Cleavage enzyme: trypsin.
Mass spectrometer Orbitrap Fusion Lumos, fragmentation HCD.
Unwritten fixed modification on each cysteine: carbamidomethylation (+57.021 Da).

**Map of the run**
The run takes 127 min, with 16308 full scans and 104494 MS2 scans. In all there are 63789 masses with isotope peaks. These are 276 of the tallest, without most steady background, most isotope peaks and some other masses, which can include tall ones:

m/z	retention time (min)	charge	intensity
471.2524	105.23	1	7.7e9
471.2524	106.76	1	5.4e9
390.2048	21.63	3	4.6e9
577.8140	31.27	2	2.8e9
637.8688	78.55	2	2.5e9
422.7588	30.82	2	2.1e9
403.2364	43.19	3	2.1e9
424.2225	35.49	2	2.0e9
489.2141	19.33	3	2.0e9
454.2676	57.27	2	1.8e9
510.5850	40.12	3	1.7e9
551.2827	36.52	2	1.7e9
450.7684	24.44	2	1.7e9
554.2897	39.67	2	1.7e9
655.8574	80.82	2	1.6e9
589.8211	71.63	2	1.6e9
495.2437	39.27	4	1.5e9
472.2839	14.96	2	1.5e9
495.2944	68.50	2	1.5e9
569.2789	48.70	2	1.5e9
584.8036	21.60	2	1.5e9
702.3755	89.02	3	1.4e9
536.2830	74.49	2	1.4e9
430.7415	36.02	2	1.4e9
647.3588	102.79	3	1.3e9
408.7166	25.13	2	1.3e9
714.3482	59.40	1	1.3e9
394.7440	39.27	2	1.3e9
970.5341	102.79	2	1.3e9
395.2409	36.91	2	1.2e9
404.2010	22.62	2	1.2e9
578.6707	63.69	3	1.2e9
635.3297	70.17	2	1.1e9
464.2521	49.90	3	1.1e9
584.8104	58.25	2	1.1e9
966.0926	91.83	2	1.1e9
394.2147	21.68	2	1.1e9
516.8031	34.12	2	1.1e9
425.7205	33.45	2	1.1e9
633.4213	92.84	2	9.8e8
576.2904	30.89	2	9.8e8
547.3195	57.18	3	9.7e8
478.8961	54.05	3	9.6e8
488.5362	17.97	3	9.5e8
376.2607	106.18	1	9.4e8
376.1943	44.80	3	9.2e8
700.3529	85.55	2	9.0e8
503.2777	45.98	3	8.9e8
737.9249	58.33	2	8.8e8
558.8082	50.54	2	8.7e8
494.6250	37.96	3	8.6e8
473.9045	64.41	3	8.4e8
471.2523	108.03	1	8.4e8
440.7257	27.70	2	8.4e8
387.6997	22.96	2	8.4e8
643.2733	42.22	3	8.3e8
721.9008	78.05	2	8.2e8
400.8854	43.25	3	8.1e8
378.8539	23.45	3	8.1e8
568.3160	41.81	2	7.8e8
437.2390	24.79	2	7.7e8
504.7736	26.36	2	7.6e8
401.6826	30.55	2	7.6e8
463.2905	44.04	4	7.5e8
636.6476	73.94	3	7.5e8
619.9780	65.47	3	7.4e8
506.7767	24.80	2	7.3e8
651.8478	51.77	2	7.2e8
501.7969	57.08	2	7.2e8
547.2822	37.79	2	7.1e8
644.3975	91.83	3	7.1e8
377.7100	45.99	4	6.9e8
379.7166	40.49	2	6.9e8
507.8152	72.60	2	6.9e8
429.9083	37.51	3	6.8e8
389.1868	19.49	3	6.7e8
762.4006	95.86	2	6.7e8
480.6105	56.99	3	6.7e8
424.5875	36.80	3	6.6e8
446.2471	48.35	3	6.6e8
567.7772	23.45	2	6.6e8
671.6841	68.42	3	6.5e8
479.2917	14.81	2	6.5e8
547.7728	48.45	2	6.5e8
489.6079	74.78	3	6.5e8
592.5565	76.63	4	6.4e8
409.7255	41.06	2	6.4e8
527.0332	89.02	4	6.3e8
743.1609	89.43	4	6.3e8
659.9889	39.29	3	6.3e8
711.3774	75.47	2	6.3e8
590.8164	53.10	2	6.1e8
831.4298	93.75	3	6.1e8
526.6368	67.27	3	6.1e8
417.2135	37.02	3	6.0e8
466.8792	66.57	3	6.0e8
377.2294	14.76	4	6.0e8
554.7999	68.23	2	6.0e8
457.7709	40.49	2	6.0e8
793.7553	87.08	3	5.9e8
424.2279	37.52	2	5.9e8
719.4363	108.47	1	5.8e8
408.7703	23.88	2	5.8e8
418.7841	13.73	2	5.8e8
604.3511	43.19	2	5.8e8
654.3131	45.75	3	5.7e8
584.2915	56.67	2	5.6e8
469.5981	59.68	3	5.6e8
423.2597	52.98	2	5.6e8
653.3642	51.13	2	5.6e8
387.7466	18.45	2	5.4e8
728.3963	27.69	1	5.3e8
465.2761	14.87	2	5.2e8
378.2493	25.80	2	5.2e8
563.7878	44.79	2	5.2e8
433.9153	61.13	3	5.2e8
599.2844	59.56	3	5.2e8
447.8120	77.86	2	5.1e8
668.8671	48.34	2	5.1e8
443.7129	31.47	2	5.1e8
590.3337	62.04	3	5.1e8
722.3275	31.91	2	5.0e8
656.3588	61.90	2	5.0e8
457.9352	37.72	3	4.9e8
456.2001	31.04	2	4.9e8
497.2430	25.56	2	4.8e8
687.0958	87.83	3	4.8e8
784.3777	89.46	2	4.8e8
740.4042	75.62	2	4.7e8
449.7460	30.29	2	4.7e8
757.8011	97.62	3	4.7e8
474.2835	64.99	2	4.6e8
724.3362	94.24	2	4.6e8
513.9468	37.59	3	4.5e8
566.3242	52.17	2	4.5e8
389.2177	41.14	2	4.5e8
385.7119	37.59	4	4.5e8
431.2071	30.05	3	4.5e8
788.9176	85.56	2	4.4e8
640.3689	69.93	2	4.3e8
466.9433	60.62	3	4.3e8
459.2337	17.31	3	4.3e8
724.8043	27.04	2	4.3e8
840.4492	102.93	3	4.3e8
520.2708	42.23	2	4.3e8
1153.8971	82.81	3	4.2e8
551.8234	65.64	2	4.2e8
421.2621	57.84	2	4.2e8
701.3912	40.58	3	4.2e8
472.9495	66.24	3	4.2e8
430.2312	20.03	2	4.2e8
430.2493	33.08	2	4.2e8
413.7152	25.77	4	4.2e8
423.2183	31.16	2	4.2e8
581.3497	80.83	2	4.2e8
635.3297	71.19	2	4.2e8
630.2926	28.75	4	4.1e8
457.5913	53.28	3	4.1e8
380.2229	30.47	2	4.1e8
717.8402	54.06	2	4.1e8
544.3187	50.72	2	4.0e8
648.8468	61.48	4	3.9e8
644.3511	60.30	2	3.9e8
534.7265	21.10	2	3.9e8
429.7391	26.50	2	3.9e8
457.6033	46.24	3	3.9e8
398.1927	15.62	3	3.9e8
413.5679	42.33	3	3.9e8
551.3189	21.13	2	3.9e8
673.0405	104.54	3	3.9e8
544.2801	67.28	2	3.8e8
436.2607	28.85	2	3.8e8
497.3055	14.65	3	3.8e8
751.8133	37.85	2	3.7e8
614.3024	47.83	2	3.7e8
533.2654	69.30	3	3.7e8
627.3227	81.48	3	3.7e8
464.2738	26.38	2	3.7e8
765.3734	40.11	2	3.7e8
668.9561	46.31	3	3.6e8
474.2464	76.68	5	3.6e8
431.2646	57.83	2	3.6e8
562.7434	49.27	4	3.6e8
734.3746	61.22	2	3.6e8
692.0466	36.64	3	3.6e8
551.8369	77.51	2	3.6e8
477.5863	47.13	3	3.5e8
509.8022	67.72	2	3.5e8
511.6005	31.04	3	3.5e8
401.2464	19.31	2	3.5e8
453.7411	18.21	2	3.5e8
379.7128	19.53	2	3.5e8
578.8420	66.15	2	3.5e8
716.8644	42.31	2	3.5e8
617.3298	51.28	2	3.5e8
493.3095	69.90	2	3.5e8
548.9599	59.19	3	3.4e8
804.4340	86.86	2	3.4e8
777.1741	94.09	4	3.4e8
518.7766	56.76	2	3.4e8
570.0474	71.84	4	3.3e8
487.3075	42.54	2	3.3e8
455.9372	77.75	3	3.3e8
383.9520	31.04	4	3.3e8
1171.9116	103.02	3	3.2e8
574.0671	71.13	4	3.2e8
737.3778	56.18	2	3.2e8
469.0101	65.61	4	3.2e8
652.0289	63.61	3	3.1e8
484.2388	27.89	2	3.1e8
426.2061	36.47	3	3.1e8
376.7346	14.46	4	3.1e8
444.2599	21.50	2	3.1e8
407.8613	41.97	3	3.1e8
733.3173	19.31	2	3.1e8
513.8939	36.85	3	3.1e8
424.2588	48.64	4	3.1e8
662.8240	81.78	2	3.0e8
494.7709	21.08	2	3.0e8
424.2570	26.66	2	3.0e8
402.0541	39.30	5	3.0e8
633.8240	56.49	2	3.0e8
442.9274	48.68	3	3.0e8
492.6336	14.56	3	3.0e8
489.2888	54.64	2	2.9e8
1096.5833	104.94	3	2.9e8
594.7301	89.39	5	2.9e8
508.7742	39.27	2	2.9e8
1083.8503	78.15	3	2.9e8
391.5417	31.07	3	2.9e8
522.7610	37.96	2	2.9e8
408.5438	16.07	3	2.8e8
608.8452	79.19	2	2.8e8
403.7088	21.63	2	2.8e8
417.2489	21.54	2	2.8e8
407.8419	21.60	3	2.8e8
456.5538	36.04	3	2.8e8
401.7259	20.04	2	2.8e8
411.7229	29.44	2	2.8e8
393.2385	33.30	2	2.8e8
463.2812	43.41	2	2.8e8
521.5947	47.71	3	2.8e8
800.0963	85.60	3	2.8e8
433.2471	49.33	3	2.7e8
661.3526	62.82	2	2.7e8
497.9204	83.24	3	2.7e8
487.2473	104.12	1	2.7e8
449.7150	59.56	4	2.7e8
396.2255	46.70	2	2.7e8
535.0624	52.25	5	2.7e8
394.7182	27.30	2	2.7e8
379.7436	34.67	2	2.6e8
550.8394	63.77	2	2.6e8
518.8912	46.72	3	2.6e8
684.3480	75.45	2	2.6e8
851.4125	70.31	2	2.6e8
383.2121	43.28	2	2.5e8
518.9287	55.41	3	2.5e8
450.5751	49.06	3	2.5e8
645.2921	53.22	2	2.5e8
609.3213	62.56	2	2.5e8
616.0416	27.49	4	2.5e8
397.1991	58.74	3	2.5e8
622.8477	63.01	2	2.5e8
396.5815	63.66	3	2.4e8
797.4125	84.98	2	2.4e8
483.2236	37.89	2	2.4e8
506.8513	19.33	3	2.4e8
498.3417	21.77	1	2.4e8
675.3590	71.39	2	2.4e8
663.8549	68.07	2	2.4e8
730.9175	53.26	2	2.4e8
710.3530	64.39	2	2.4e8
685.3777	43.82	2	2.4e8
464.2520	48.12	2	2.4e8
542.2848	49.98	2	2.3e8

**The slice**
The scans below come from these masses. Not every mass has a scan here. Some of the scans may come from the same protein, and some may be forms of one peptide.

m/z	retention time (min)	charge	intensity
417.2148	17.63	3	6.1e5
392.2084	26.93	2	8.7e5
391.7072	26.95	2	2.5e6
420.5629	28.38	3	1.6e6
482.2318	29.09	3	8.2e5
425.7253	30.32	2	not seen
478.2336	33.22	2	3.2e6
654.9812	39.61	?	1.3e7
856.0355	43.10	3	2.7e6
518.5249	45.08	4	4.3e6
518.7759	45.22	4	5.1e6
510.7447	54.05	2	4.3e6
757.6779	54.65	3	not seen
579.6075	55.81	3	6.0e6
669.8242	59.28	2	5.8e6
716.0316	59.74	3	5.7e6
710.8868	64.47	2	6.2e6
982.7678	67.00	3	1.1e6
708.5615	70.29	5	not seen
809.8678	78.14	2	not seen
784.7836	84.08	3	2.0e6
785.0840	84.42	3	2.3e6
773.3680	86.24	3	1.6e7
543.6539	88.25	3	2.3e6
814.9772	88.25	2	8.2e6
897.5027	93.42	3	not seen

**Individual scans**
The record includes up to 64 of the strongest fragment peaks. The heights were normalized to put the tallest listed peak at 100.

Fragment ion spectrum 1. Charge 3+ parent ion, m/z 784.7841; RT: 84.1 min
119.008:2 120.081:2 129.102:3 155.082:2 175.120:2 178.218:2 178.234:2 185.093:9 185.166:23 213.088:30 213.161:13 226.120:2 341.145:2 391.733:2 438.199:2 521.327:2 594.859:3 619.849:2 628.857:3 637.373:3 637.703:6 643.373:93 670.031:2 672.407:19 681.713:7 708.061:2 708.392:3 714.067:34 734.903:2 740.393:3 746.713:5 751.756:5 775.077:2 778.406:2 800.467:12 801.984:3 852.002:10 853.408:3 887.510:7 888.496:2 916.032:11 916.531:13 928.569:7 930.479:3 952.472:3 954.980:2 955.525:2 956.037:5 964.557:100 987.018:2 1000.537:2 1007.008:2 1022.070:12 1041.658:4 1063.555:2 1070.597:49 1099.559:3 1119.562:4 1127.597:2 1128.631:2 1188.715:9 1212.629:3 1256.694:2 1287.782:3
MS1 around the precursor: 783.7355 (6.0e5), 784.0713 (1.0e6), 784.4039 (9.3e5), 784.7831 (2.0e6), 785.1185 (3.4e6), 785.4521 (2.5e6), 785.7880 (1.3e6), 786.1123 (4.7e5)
Candidate: VLPDPGATSNLVFLKQPSSLIR (prob. 99%)
Peak identities: 120.081: imm F, 155.082: int PG, 175.120: y1, 185.093: int PS, 185.166: a2, 213.088: int PD, 213.161: b2, 226.120: int QP, 341.145: int DPGA, 391.733: y7-H2O^2+, 438.199: int PDPGA, 521.327: y9^2+, 594.859: y10^2+, 672.407: y6, 681.713: y19^3+, 714.067: y20^3+, 751.756: y21^3+, 800.467: y7, 852.002: y15^2+, 887.510: y16^2+, 916.032: y17^2+, 916.531: y17^2+ M+1, 928.569: y8, 952.472: b10, 956.037: y18-NH3^2+, 964.557: y18^2+, 1022.070: y19^2+, 1070.597: y20^2+, 1188.715: y10, 1287.782: y11

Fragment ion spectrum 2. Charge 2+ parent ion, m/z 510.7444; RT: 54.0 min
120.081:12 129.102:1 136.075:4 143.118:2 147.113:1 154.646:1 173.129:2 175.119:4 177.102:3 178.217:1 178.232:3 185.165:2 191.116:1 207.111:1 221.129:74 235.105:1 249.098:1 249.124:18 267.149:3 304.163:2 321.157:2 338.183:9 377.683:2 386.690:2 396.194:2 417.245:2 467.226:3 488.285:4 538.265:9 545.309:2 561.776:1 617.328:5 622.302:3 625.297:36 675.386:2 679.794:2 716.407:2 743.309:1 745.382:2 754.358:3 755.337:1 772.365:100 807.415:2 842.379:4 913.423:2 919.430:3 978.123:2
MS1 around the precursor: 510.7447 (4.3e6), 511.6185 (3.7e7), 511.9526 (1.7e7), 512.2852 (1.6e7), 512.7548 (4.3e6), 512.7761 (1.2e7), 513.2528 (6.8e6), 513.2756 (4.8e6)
Candidate: TFFSAEYR (prob. 99%)
Peak identities: 120.081: imm F, 136.075: imm Y, 175.119: y1, 221.129: a2, 249.124: b2, 321.157: y2-NH3, 338.183: y2, 377.683: y6-H2O^2+, 386.690: y6^2+, 396.194: b3, 467.226: y3, 538.265: y4, 625.297: y5, 754.358: y6-H2O, 755.337: y6-NH3, 772.365: y6, 919.430: y7

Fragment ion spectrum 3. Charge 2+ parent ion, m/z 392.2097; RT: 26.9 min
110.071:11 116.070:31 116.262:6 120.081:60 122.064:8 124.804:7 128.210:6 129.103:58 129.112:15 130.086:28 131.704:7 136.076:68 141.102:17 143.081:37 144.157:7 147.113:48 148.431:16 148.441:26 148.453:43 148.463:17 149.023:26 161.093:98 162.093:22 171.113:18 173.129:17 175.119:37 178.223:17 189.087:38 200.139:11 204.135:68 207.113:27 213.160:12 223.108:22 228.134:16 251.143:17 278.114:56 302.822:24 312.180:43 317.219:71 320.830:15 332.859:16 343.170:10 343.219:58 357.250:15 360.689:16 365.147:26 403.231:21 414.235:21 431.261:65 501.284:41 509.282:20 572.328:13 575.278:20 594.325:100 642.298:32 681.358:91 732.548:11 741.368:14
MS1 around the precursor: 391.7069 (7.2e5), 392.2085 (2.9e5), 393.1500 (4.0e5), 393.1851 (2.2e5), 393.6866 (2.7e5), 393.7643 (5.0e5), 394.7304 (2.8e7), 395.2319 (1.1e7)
Candidate: TSYNLGK selected as M+1 (prob. 99%)
Peak identities: 129.103: y1-H2O, 130.086: y1-NH3, 136.076: imm Y, 147.113: y1, 161.093: a2, 189.087: b2, 204.135: y2, 317.219: y3, 365.147: int SYN, 414.235: y4-NH3, 431.261: y4, 594.325: y5, 681.358: y6

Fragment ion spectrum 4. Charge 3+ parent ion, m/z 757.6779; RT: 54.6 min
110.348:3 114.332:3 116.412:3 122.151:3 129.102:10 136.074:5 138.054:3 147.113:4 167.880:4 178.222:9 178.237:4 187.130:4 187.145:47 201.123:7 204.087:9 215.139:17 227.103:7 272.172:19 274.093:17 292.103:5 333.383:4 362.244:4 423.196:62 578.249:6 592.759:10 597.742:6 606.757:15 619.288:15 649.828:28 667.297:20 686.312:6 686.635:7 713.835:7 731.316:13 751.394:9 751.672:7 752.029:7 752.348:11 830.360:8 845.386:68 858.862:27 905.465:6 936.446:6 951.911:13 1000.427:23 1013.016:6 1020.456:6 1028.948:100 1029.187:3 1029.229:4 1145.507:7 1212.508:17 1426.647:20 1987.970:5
Candidate: TLGPWGQRDDGGGEPESMEPR (prob. 90%)
Peak identities: 187.145: a2, 215.139: b2, 227.103: int EP, 272.172: y2, 423.196: y7^2+, 619.288: y5, 667.297: y18^3+, 713.835: b14^2+, 731.316: y6-NH3, 751.672: prec-H2O^3+, 830.360: y15^2+, 845.386: y7, 858.862: y16^2+, 951.911: y17^2+, 1000.427: b19^2+, 1028.948: y19^2+, 1145.507: y11, 1426.647: b14

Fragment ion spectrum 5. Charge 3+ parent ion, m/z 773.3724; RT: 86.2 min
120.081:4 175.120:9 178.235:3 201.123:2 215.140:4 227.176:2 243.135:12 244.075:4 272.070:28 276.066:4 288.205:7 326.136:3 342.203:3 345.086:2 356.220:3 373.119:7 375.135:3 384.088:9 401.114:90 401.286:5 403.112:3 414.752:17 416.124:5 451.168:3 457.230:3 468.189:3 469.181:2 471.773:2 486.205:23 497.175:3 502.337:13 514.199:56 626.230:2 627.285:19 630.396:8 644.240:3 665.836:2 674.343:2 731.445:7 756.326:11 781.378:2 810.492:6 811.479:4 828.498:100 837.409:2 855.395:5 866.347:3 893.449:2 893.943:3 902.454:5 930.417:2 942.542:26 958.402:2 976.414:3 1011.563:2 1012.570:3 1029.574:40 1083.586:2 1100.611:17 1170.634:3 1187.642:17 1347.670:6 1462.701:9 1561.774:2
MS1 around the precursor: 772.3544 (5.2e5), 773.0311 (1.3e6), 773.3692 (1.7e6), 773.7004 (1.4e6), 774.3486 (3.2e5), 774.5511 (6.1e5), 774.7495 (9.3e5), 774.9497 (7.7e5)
Candidate: IDAQSNSVDLLFFTDESGDSR selected as M+2 (prob. 25%)
Peak identities: 120.081: imm F, 175.120: y1, 201.123: a2, 866.347: y8, 930.417: b9

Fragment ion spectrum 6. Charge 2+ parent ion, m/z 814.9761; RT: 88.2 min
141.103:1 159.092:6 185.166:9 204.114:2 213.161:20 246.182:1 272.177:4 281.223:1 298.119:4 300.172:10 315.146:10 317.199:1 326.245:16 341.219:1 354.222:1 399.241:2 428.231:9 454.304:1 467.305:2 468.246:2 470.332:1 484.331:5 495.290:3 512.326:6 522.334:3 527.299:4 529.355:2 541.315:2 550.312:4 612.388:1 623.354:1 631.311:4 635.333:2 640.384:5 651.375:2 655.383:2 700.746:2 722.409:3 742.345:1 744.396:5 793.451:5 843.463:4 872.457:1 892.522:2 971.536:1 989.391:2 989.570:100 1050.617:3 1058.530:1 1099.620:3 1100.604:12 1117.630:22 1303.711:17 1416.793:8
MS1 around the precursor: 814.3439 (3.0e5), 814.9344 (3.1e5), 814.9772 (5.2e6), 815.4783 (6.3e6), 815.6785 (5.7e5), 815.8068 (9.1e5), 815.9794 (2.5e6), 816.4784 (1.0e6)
Candidate: IVLWQPVAAEYIVK (prob. 99%)
Peak identities: 159.092: imm W, 185.166: a2, 213.161: b2, 246.182: y2, 272.177: int LW-CO, 300.172: int LW, 315.146: int WQ, 326.245: b3, 399.241: int VLW, 428.231: int LWQ, 468.246: int PVAAE, 484.331: a4, 495.290: y9^2+, 512.326: b4, 522.334: y4, 527.299: int VLWQ, 550.312: y10-H2O^2+, 612.388: a5, 623.354: b5-NH3, 631.311: int PVAAEY, 640.384: b5, 651.375: y5, 722.409: y6, 793.451: y7, 892.522: y8, 989.570: y9, 1099.620: y10-H2O, 1100.604: y10-NH3, 1117.630: y10, 1303.711: y11, 1416.793: y12

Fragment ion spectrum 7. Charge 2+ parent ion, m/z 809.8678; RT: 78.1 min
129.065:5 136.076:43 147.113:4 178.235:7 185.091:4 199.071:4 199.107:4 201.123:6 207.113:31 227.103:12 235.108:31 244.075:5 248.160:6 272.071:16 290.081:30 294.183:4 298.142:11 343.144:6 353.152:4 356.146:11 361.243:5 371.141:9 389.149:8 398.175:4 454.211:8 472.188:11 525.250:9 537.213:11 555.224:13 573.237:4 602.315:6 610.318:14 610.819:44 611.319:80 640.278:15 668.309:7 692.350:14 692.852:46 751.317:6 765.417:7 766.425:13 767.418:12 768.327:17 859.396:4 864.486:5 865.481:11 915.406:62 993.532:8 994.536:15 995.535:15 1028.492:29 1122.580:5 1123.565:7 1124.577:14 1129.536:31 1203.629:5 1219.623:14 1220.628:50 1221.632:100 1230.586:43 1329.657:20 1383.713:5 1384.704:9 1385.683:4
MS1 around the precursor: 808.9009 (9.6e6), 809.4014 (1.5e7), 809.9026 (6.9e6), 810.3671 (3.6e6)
Candidate: ECVTTLFQDACFK (prob. 99%)
Peak identities: 147.113: y1, 272.071: b2-H2O, 290.081: b2, 294.183: y2, 371.141: b3-H2O, 389.149: b3, 454.211: y3, 472.188: b4-H2O, 525.250: y4, 573.237: b5-H2O, 640.278: y5, 751.317: y6-NH3, 915.406: y7, 1028.492: y8, 1129.536: y9, 1230.586: y10, 1329.657: y11

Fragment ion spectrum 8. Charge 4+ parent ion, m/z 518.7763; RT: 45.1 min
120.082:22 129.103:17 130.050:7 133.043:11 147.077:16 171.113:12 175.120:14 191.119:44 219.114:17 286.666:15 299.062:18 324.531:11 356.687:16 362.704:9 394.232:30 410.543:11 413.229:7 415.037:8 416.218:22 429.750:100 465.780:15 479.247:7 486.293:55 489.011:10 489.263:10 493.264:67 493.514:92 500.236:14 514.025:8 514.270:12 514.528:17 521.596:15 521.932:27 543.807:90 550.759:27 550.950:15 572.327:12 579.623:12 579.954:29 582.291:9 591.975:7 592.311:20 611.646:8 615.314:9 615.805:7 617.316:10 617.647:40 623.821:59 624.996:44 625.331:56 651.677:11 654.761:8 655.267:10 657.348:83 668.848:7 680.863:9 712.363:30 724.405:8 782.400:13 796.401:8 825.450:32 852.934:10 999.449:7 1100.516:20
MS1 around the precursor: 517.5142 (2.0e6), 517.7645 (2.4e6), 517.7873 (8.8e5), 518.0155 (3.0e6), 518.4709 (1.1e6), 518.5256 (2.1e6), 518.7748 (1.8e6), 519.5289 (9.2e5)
Candidate: TPVREELCDLASKPGSRR selected as M+1 (prob. 99%)
Peak identities: 133.043: imm C(cam), 171.113: a2, 175.120: y1, 286.666: y5^2+, 324.531: y9^3+, 356.687: b6^2+, 394.232: y7^2+, 413.229: b7^2+, 416.218: y11^3+, 429.750: y8^2+, 486.293: y9^2+, 493.264: y17^4+, 493.514: y17^4+ M+1, 514.025: prec-H2O^4+, 514.270: prec-NH3^4+, 543.807: y10^2+, 550.759: b9^2+, 572.327: y5, 591.975: y15^3+, 592.311: y15^3+ M+1, 615.314: y11-NH3^2+, 623.821: y11^2+, 624.996: y16^3+, 625.331: y16^3+ M+1, 657.348: y17^3+, 712.363: b6, 724.405: int PVREEL, 825.450: b7, 1100.516: b9

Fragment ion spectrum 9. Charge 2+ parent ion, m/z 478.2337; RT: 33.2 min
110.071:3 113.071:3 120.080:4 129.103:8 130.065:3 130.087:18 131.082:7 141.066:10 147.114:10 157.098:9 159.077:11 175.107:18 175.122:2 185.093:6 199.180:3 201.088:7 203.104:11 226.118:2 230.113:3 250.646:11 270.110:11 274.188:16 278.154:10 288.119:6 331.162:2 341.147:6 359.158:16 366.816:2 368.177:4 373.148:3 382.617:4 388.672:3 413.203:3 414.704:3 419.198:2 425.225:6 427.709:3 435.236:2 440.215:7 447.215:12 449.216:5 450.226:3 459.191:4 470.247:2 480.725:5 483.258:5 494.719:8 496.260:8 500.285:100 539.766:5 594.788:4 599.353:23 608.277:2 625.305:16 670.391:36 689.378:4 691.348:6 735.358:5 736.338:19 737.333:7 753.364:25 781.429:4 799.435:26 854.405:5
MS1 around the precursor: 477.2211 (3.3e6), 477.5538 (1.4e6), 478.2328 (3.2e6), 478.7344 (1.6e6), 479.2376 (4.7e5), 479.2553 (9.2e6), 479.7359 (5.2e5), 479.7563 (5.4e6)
Candidate: TTQEAFMK (prob. 99%)
Peak identities: 120.080: imm F, 129.103: y1-H2O, 130.087: y1-NH3, 147.114: y1, 175.107: a2, 185.093: b2-H2O, 203.104: b2, 278.154: y2, 331.162: b3, 341.147: int TQE-H2O, 359.158: int TQE, 368.177: y6-H2O^2+, 419.198: y7-NH3^2+, 425.225: y3, 427.709: y7^2+, 496.260: y4, 608.277: y5-NH3, 625.305: y5, 735.358: y6-H2O, 736.338: y6-NH3, 753.364: y6, 854.405: y7

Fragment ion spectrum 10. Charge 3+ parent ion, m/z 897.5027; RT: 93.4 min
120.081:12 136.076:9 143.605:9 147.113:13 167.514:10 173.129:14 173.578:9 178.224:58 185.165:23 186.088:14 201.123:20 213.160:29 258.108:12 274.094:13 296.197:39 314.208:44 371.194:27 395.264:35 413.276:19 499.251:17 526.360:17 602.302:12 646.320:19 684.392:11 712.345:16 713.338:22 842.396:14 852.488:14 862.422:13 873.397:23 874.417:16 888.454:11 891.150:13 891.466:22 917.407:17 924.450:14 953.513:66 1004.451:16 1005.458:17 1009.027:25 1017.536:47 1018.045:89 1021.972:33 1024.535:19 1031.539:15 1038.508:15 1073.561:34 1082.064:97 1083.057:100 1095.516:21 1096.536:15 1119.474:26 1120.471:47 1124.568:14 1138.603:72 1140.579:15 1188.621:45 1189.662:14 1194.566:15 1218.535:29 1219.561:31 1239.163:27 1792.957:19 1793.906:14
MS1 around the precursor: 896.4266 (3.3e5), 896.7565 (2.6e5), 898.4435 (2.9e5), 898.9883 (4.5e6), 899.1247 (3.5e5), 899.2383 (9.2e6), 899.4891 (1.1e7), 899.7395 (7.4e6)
Candidate: VLTVLEQIPGMVVVADRTSELYQK selected as M+2 (prob. 90%)
Peak identities: 136.076: imm Y, 147.113: y1, 185.165: a2, 213.160: b2, 296.197: b3-H2O, 314.208: b3, 371.194: int LEQ, 395.264: b4-H2O, 413.276: b4, 526.360: b5, 888.454: y16-NH3^2+, 891.150: prec-NH3^3+, 953.513: y17^2+, 1009.027: y18-NH3^2+, 1017.536: y18^2+, 1018.045: y18^2+ M+1, 1024.535: y8, 1073.561: y19-NH3^2+, 1082.064: y19^2+, 1138.603: y20^2+, 1792.957: y16

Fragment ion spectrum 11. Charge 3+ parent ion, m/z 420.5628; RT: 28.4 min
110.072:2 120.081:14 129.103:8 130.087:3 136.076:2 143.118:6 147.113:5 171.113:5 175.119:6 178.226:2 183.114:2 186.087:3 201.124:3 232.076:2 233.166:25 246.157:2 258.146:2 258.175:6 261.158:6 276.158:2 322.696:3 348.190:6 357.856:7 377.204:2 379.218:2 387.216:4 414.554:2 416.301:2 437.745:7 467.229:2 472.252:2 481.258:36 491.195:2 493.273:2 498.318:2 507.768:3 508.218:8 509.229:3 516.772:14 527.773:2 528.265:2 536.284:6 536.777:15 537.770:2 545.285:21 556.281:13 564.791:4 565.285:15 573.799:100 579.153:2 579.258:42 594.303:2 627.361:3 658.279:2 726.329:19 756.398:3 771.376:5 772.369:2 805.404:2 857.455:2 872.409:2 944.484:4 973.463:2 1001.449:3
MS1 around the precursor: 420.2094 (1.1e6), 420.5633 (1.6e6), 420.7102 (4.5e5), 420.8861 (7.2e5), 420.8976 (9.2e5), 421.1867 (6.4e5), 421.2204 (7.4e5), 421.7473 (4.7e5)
Candidate: LGQSTEELRAR (prob. 95%)
Peak identities: 143.118: a2, 171.113: b2, 175.119: y1, 186.087: int GQ, 246.157: y2, 258.175: y4^2+, 322.696: y5^2+, 387.216: y6^2+, 437.745: y7^2+, 472.252: y8-H2O^2+, 481.258: y8^2+, 498.318: y4-NH3, 507.768: b9^2+, 536.284: y9-H2O^2+, 536.777: y9-NH3^2+, 545.285: y9^2+, 564.791: y10-H2O^2+, 565.285: y10-NH3^2+, 573.799: y10^2+, 627.361: y5-NH3, 756.398: y6-NH3, 857.455: y7-NH3, 944.484: y8-NH3

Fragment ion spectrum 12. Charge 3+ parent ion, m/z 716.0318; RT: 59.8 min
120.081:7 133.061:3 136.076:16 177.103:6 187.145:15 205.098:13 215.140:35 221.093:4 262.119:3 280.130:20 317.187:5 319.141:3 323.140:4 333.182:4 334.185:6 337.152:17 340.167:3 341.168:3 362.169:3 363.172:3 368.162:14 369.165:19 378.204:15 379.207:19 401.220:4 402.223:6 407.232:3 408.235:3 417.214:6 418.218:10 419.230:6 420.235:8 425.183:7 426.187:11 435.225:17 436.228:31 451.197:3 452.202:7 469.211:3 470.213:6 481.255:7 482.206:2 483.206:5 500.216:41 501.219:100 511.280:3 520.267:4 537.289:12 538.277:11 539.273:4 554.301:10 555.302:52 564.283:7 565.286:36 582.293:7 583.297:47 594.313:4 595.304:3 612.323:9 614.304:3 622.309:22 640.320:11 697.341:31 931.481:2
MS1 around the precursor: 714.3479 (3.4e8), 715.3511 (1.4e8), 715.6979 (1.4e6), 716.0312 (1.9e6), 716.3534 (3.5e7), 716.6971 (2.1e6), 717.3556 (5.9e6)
Candidate: TCRPATQSAQLESLLNNNK selected as M+1 (prob. 55%)
Peak identities: 931.481: y8

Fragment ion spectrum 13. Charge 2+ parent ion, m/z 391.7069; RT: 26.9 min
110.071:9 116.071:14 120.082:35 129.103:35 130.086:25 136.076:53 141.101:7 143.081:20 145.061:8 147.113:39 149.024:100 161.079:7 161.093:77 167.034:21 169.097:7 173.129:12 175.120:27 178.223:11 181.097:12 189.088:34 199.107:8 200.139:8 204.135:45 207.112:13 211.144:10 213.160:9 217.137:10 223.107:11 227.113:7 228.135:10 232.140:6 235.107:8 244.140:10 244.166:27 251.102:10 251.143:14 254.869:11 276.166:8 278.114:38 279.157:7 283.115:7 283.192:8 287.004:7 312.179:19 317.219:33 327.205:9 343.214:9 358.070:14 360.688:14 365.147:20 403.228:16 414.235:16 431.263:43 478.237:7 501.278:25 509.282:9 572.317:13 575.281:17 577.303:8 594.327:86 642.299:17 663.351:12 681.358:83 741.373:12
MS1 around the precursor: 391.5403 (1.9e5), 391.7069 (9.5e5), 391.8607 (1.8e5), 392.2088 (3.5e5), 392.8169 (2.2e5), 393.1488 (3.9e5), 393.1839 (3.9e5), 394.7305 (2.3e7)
Candidate: TSYNLGK (prob. 99%)
Peak identities: 129.103: y1-H2O, 130.086: y1-NH3, 136.076: imm Y, 147.113: y1, 161.093: a2, 189.088: b2, 200.139: int NL-CO, 204.135: y2, 223.107: int SY-CO, 228.135: int NL, 251.102: int SY, 278.114: int YN, 317.219: y3, 365.147: int SYN, 414.235: y4-NH3, 431.263: y4, 577.303: y5-NH3, 594.327: y5, 663.351: y6-H2O, 681.358: y6

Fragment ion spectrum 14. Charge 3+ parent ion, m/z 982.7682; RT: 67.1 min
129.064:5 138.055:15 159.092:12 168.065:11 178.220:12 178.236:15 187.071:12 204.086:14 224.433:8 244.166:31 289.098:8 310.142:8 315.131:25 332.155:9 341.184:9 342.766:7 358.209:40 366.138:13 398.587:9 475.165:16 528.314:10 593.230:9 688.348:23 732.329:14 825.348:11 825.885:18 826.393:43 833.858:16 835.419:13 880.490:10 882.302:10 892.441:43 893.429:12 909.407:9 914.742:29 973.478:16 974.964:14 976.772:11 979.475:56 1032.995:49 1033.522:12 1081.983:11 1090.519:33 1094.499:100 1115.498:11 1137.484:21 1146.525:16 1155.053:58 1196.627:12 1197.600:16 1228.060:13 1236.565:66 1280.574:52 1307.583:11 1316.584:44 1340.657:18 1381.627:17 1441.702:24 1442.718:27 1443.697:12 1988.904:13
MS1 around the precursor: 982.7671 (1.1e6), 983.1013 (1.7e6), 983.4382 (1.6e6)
Candidate: ADQCYEDVRVSQNTWDSGFCAVNPK (prob. 99%)
Peak identities: 159.092: imm W, 187.071: b2, 244.166: y2, 289.098: int QC, 315.131: b3, 341.184: y3-NH3, 358.209: y3, 475.165: b4, 528.314: y5, 688.348: y6, 825.348: b14-NH3^2+, 833.858: b14^2+, 835.419: y7, 882.302: b7, 892.441: y8, 974.964: y17-NH3^2+, 976.772: prec-H2O^3+, 979.475: y9, 1032.995: y18^2+, 1081.983: y19-NH3^2+, 1090.519: y19^2+, 1094.499: y10, 1137.484: b9, 1146.525: y20-NH3^2+, 1155.053: y20^2+, 1228.060: y21-NH3^2+, 1236.565: y21^2+, 1280.574: y11, 1307.583: y22-H2O^2+, 1316.584: y22^2+, 1381.627: y12

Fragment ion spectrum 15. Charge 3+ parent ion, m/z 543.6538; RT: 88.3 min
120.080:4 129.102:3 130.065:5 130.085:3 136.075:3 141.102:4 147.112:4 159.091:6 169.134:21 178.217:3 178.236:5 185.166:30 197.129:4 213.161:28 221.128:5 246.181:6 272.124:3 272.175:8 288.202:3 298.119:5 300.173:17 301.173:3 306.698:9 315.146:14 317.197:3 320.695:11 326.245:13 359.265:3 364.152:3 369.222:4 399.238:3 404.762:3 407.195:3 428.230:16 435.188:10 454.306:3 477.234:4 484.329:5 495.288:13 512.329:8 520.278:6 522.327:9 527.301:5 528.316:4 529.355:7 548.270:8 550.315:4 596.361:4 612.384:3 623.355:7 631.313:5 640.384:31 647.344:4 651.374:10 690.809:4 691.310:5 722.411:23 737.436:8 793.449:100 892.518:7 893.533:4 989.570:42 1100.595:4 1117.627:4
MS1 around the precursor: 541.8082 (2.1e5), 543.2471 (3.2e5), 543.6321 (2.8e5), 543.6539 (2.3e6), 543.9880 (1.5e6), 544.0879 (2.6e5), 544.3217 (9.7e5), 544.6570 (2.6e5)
Same neutral mass as scan 6, at another charge and at about the same time. Recurring here: scan 6's y4, y5, y6, y7, y8, y9, y9^2+ and y10.
Candidate: IVLWQPVAAEYIVK (prob. 99%)
Peak identities: 129.102: y1-H2O, 130.085: y1-NH3, 136.075: imm Y, 147.112: y1, 159.091: imm W, 169.134: int PV-CO, 185.166: a2, 197.129: int PV, 213.161: b2, 246.181: y2, 272.124: int AAE, 272.175: int LW-CO, 300.173: int LW, 315.146: int WQ, 326.245: b3, 359.265: y3, 364.152: int AEY, 399.238: int VLW, 428.230: int LWQ, 435.188: int AAEY, 477.234: int AEYI, 484.329: a4, 495.288: y9^2+, 512.329: b4, 522.327: y4, 527.301: int VLWQ, 550.315: y10-H2O^2+, 623.355: b5-NH3, 631.313: int PVAAEY, 640.384: b5, 651.374: y5, 722.411: y6, 737.436: b6, 793.449: y7, 892.518: y8, 989.570: y9, 1100.595: y10-NH3, 1117.627: y10

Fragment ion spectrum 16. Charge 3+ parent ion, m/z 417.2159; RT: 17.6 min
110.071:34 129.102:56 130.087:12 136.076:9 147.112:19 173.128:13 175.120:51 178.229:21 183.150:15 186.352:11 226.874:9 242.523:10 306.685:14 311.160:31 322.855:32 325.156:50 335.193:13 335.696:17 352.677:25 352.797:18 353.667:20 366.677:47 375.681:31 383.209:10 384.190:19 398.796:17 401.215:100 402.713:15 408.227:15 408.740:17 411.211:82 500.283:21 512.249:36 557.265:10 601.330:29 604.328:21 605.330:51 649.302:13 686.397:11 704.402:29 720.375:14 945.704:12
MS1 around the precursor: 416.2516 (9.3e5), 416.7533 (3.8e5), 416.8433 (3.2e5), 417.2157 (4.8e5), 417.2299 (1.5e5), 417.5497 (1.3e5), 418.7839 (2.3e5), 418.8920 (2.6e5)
Candidate: [Delta:H(2)C(2)]-AREEHTVPER (prob. 70%)
Peak identities: 110.071: imm H, 175.120: y1, 325.156: b5^2+, 366.677: b6-H2O^2+, 375.681: b6^2+, 383.209: b3, 384.190: y3-NH3, 401.215: y3, 411.211: prec-H2O^3+, 500.283: y4, 512.249: b4, 601.330: y5, 649.302: b5, 720.375: y6-H2O

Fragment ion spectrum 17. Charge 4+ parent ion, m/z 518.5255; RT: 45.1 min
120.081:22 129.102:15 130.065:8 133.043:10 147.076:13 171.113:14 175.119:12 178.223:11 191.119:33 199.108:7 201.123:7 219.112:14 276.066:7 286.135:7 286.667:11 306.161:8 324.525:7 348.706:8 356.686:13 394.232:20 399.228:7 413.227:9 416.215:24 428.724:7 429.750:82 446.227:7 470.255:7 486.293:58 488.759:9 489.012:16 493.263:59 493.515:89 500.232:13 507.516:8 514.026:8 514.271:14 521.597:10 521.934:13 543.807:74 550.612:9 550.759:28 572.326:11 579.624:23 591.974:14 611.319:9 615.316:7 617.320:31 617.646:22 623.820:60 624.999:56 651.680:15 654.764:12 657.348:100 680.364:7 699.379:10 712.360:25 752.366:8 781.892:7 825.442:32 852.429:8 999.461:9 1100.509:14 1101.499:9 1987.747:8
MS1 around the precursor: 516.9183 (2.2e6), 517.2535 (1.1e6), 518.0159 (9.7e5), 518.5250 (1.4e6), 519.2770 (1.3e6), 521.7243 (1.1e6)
Candidate: TPVREELCDLASKPGSRR (prob. 99%)
Peak identities: 133.043: imm C(cam), 171.113: a2, 175.119: y1, 199.108: b2, 276.066: int CD, 286.667: y5^2+, 324.525: y9^3+, 356.686: b6^2+, 394.232: y7^2+, 413.227: b7^2+, 416.215: y11^3+, 429.750: y8^2+, 486.293: y9^2+, 493.263: y17^4+, 493.515: y17^4+ M+1, 514.026: prec-H2O^4+, 514.271: prec-NH3^4+, 543.807: y10^2+, 550.759: b9^2+, 572.326: y5, 591.974: y15^3+, 611.319: int PVREE, 615.316: y11-NH3^2+, 623.820: y11^2+, 624.999: y16^3+, 657.348: y17^3+, 680.364: y12^2+, 712.360: b6, 825.442: b7, 1100.509: b9

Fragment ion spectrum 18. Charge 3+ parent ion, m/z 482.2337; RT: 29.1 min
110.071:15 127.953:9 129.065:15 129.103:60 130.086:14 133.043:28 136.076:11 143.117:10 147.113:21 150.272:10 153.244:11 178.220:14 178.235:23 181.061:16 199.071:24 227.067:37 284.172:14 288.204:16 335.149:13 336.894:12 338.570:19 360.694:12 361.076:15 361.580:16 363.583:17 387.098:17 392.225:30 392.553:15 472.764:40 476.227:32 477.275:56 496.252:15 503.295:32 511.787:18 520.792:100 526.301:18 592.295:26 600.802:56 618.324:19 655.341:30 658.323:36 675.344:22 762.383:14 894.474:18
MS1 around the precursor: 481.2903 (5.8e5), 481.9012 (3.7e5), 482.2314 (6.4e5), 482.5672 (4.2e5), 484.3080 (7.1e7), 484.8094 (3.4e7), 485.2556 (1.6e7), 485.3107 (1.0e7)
Candidate: EDCSGLKEELHK (prob. 90%)
Peak identities: 110.071: imm H, 129.103: y1-H2O, 130.086: y1-NH3, 133.043: imm C(cam), 147.113: y1, 227.067: b2-H2O, 284.172: y2, 387.098: b3-H2O, 392.225: y6^2+, 476.227: prec-H2O^3+, 477.275: y8^2+, 511.787: y9-H2O^2+, 520.792: y9^2+, 526.301: y4, 592.295: y10-NH3^2+, 600.802: y10^2+, 655.341: y5, 658.323: y11^2+

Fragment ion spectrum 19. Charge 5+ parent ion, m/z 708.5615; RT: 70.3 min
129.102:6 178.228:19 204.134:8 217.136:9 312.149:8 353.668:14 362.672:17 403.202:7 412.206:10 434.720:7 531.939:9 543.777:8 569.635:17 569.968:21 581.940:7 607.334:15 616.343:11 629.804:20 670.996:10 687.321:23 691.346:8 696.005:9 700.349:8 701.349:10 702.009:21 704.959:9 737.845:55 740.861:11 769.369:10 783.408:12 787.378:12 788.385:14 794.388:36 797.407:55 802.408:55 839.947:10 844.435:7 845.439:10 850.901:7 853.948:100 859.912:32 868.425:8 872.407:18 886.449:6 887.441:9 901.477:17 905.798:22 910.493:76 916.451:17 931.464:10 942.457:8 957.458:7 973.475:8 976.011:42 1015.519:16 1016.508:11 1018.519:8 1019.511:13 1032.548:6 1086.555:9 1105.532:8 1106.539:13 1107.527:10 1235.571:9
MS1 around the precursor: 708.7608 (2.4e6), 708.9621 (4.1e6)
Candidate: AREEHTVPERSTSIIIMLTDGDANVGESRPEK selected as M+1 (prob. 99%)
Peak identities: 129.102: y1-H2O, 312.149: b5^2+, 353.668: b6-H2O^2+, 362.672: b6^2+, 403.202: b7-H2O^2+, 412.206: b7^2+, 531.939: b14^3+, 543.777: y10^2+, 569.635: b15^3+, 569.968: b15^3+ M+1, 607.334: b16^3+, 616.343: y5, 629.804: y12^2+, 687.321: y13^2+, 704.959: prec-NH3^5+, 737.845: y14^2+, 740.861: b13^2+, 794.388: y15^2+, 797.407: b14^2+, 802.408: y7, 845.439: b15-NH3^2+, 850.901: y16-H2O^2+, 853.948: b15^2+, 859.912: y16^2+, 901.477: y8, 905.798: y25^3+, 910.493: b16^2+, 916.451: y17^2+, 976.011: b17^2+, 1015.519: y9, 1032.548: b18^2+, 1086.555: y10

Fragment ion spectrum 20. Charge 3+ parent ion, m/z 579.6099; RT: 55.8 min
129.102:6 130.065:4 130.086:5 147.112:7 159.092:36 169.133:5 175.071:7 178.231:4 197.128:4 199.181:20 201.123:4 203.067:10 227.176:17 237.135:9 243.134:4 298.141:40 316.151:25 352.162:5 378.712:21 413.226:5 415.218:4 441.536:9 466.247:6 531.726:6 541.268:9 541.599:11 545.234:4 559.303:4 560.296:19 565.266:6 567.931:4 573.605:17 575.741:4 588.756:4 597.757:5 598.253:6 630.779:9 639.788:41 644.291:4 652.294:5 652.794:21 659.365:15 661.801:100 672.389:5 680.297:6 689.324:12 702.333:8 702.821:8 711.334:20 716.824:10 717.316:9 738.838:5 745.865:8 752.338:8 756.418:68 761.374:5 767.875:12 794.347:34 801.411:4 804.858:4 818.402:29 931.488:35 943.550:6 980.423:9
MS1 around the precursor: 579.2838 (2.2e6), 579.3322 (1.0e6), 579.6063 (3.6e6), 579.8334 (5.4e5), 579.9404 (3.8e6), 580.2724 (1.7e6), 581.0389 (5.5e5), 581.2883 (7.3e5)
Candidate: DSLVPATPENIQEASK + a potassium ion in place of a proton (+37.956 Da) (site open) (prob. 35%)
Peak identities: 129.102: y1-H2O, 130.086: y1-NH3, 147.112: y1, 175.071: a2, 203.067: b2, 298.141: b3-H2O, 316.151: b3, 415.218: b4, 541.268: y15^3+, 541.599: y15^3+ M+1, 573.605: prec-H2O^3+, 652.794: y12-H2O^2+, 661.801: y12^2+, 702.333: y13-H2O^2+, 702.821: y13-NH3^2+, 711.334: y13^2+, 767.875: y14^2+

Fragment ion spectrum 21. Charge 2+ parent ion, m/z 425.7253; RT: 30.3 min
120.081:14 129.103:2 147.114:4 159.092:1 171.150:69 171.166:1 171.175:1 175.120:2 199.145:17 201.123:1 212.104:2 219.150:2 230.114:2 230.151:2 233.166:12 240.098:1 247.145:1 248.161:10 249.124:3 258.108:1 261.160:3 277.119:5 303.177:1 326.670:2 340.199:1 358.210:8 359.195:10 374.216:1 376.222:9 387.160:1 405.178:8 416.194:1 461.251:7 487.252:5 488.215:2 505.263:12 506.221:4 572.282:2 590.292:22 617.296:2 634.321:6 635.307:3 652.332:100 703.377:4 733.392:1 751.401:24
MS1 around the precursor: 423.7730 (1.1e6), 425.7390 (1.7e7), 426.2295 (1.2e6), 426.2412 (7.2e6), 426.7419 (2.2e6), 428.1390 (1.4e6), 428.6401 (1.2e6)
Candidate: FLESAGAR (prob. 99%)
Peak identities: 120.081: imm F, 175.120: y1, 233.166: a2, 261.160: b2, 303.177: y3, 374.216: y4, 461.251: y5, 572.282: y6-H2O, 590.292: y6, 703.377: y7
Likely interfering peptide: VVFEQTK (2+), giving 147.114: y1, 199.145: b2, 248.161: y2, 376.222: y3, 505.263: y4, 652.332: y5, 751.401: y6

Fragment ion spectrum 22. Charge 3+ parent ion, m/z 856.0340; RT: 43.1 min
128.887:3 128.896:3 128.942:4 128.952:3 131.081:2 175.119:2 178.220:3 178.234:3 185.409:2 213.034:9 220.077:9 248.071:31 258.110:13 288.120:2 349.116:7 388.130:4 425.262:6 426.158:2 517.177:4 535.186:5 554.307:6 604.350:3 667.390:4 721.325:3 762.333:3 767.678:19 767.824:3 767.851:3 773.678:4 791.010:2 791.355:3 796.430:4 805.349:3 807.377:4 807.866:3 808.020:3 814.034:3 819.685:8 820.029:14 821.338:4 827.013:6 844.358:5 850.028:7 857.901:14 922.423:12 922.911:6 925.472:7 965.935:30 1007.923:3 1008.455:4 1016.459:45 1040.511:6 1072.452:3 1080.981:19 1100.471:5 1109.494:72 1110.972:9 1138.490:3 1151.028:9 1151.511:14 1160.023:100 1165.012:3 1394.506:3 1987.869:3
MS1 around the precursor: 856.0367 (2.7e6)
Candidate: SCTGETSETRQCEDEELEHLR (prob. 75%)
Peak identities: 175.119: y1, 220.077: a2, 248.071: b2, 288.120: int TGE, 349.116: b3, 388.130: b4-H2O, 425.262: y3, 517.177: b5-H2O, 535.186: b5, 554.307: y4, 667.390: y5, 773.678: y19^3+, 796.430: y6, 807.377: y12^2+, 850.028: prec-H2O^3+, 857.901: y13^2+, 922.423: y14^2+, 925.472: y7, 965.935: y15^2+, 1007.923: y16-NH3^2+, 1016.459: y16^2+, 1040.511: y8, 1072.452: y17-NH3^2+, 1080.981: y17^2+, 1100.471: y18-H2O^2+, 1109.494: y18^2+, 1151.028: y19-H2O^2+, 1151.511: y9-H2O, 1160.023: y19^2+

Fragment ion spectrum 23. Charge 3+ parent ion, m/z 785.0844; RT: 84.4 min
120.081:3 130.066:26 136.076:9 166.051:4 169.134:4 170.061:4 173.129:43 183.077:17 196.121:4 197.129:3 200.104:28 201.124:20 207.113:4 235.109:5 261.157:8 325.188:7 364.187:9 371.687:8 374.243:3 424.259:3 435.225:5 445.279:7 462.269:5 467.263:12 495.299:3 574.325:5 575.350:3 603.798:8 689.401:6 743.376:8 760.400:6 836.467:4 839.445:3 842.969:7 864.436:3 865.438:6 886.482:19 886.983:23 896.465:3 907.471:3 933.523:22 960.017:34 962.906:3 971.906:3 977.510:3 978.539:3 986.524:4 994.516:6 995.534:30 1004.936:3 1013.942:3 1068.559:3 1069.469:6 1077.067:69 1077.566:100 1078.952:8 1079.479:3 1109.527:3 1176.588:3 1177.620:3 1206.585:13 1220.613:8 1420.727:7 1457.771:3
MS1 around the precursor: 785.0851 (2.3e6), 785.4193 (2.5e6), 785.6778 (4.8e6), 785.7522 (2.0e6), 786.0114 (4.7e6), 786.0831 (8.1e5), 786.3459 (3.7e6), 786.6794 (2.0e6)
Candidate: TVYAFSARPLAGGEPFNLSSLR (prob. 99%)
Peak identities: 120.081: imm F, 136.076: imm Y, 173.129: a2, 201.124: b2, 207.113: int YA-CO, 235.109: int YA, 364.187: b3, 435.225: b4, 462.269: y4, 467.263: y8^2+, 575.350: y5, 689.401: y6, 836.467: y7, 842.969: y16^2+, 886.482: y17^2+, 886.983: y17^2+ M+1, 896.465: b8, 933.523: y8, 960.017: y18^2+, 986.524: y19-H2O^2+, 995.534: y19^2+, 1068.559: y20-NH3^2+, 1077.067: y20^2+, 1077.566: y20^2+ M+1, 1420.727: b14, 1457.771: y14

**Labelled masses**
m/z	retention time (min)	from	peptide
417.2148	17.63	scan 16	[Delta:H(2)C(2)]-AREEHTVPER (uncertain)
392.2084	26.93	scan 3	TSYNLGK selected as M+1
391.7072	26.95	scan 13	TSYNLGK
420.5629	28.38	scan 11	LGQSTEELRAR
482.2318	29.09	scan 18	EDCSGLKEELHK
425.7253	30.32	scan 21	FLESAGAR
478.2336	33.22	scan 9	TTQEAFMK
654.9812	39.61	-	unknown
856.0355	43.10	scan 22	SCTGETSETRQCEDEELEHLR (uncertain)
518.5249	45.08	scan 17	TPVREELCDLASKPGSRR
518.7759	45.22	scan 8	TPVREELCDLASKPGSRR selected as M+1
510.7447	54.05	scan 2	TFFSAEYR
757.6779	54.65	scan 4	TLGPWGQRDDGGGEPESMEPR
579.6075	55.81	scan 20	DSLVPATPENIQEASK with a potassium ion in place of a proton (+37.956 Da); the site is not settled (only a guess)
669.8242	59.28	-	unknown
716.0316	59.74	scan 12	TCRPATQSAQLESLLNNNK selected as M+1 (uncertain)
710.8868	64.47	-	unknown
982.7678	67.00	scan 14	ADQCYEDVRVSQNTWDSGFCAVNPK
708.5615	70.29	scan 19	AREEHTVPERSTSIIIMLTDGDANVGESRPEK selected as M+1
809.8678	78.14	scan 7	ECVTTLFQDACFK
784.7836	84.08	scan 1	VLPDPGATSNLVFLKQPSSLIR
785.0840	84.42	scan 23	TVYAFSARPLAGGEPFNLSSLR
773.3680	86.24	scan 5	IDAQSNSVDLLFFTDESGDSR selected as M+2 (only a guess)
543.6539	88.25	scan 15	IVLWQPVAAEYIVK
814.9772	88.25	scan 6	IVLWQPVAAEYIVK
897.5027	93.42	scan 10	VLTVLEQIPGMVVVADRTSELYQK selected as M+2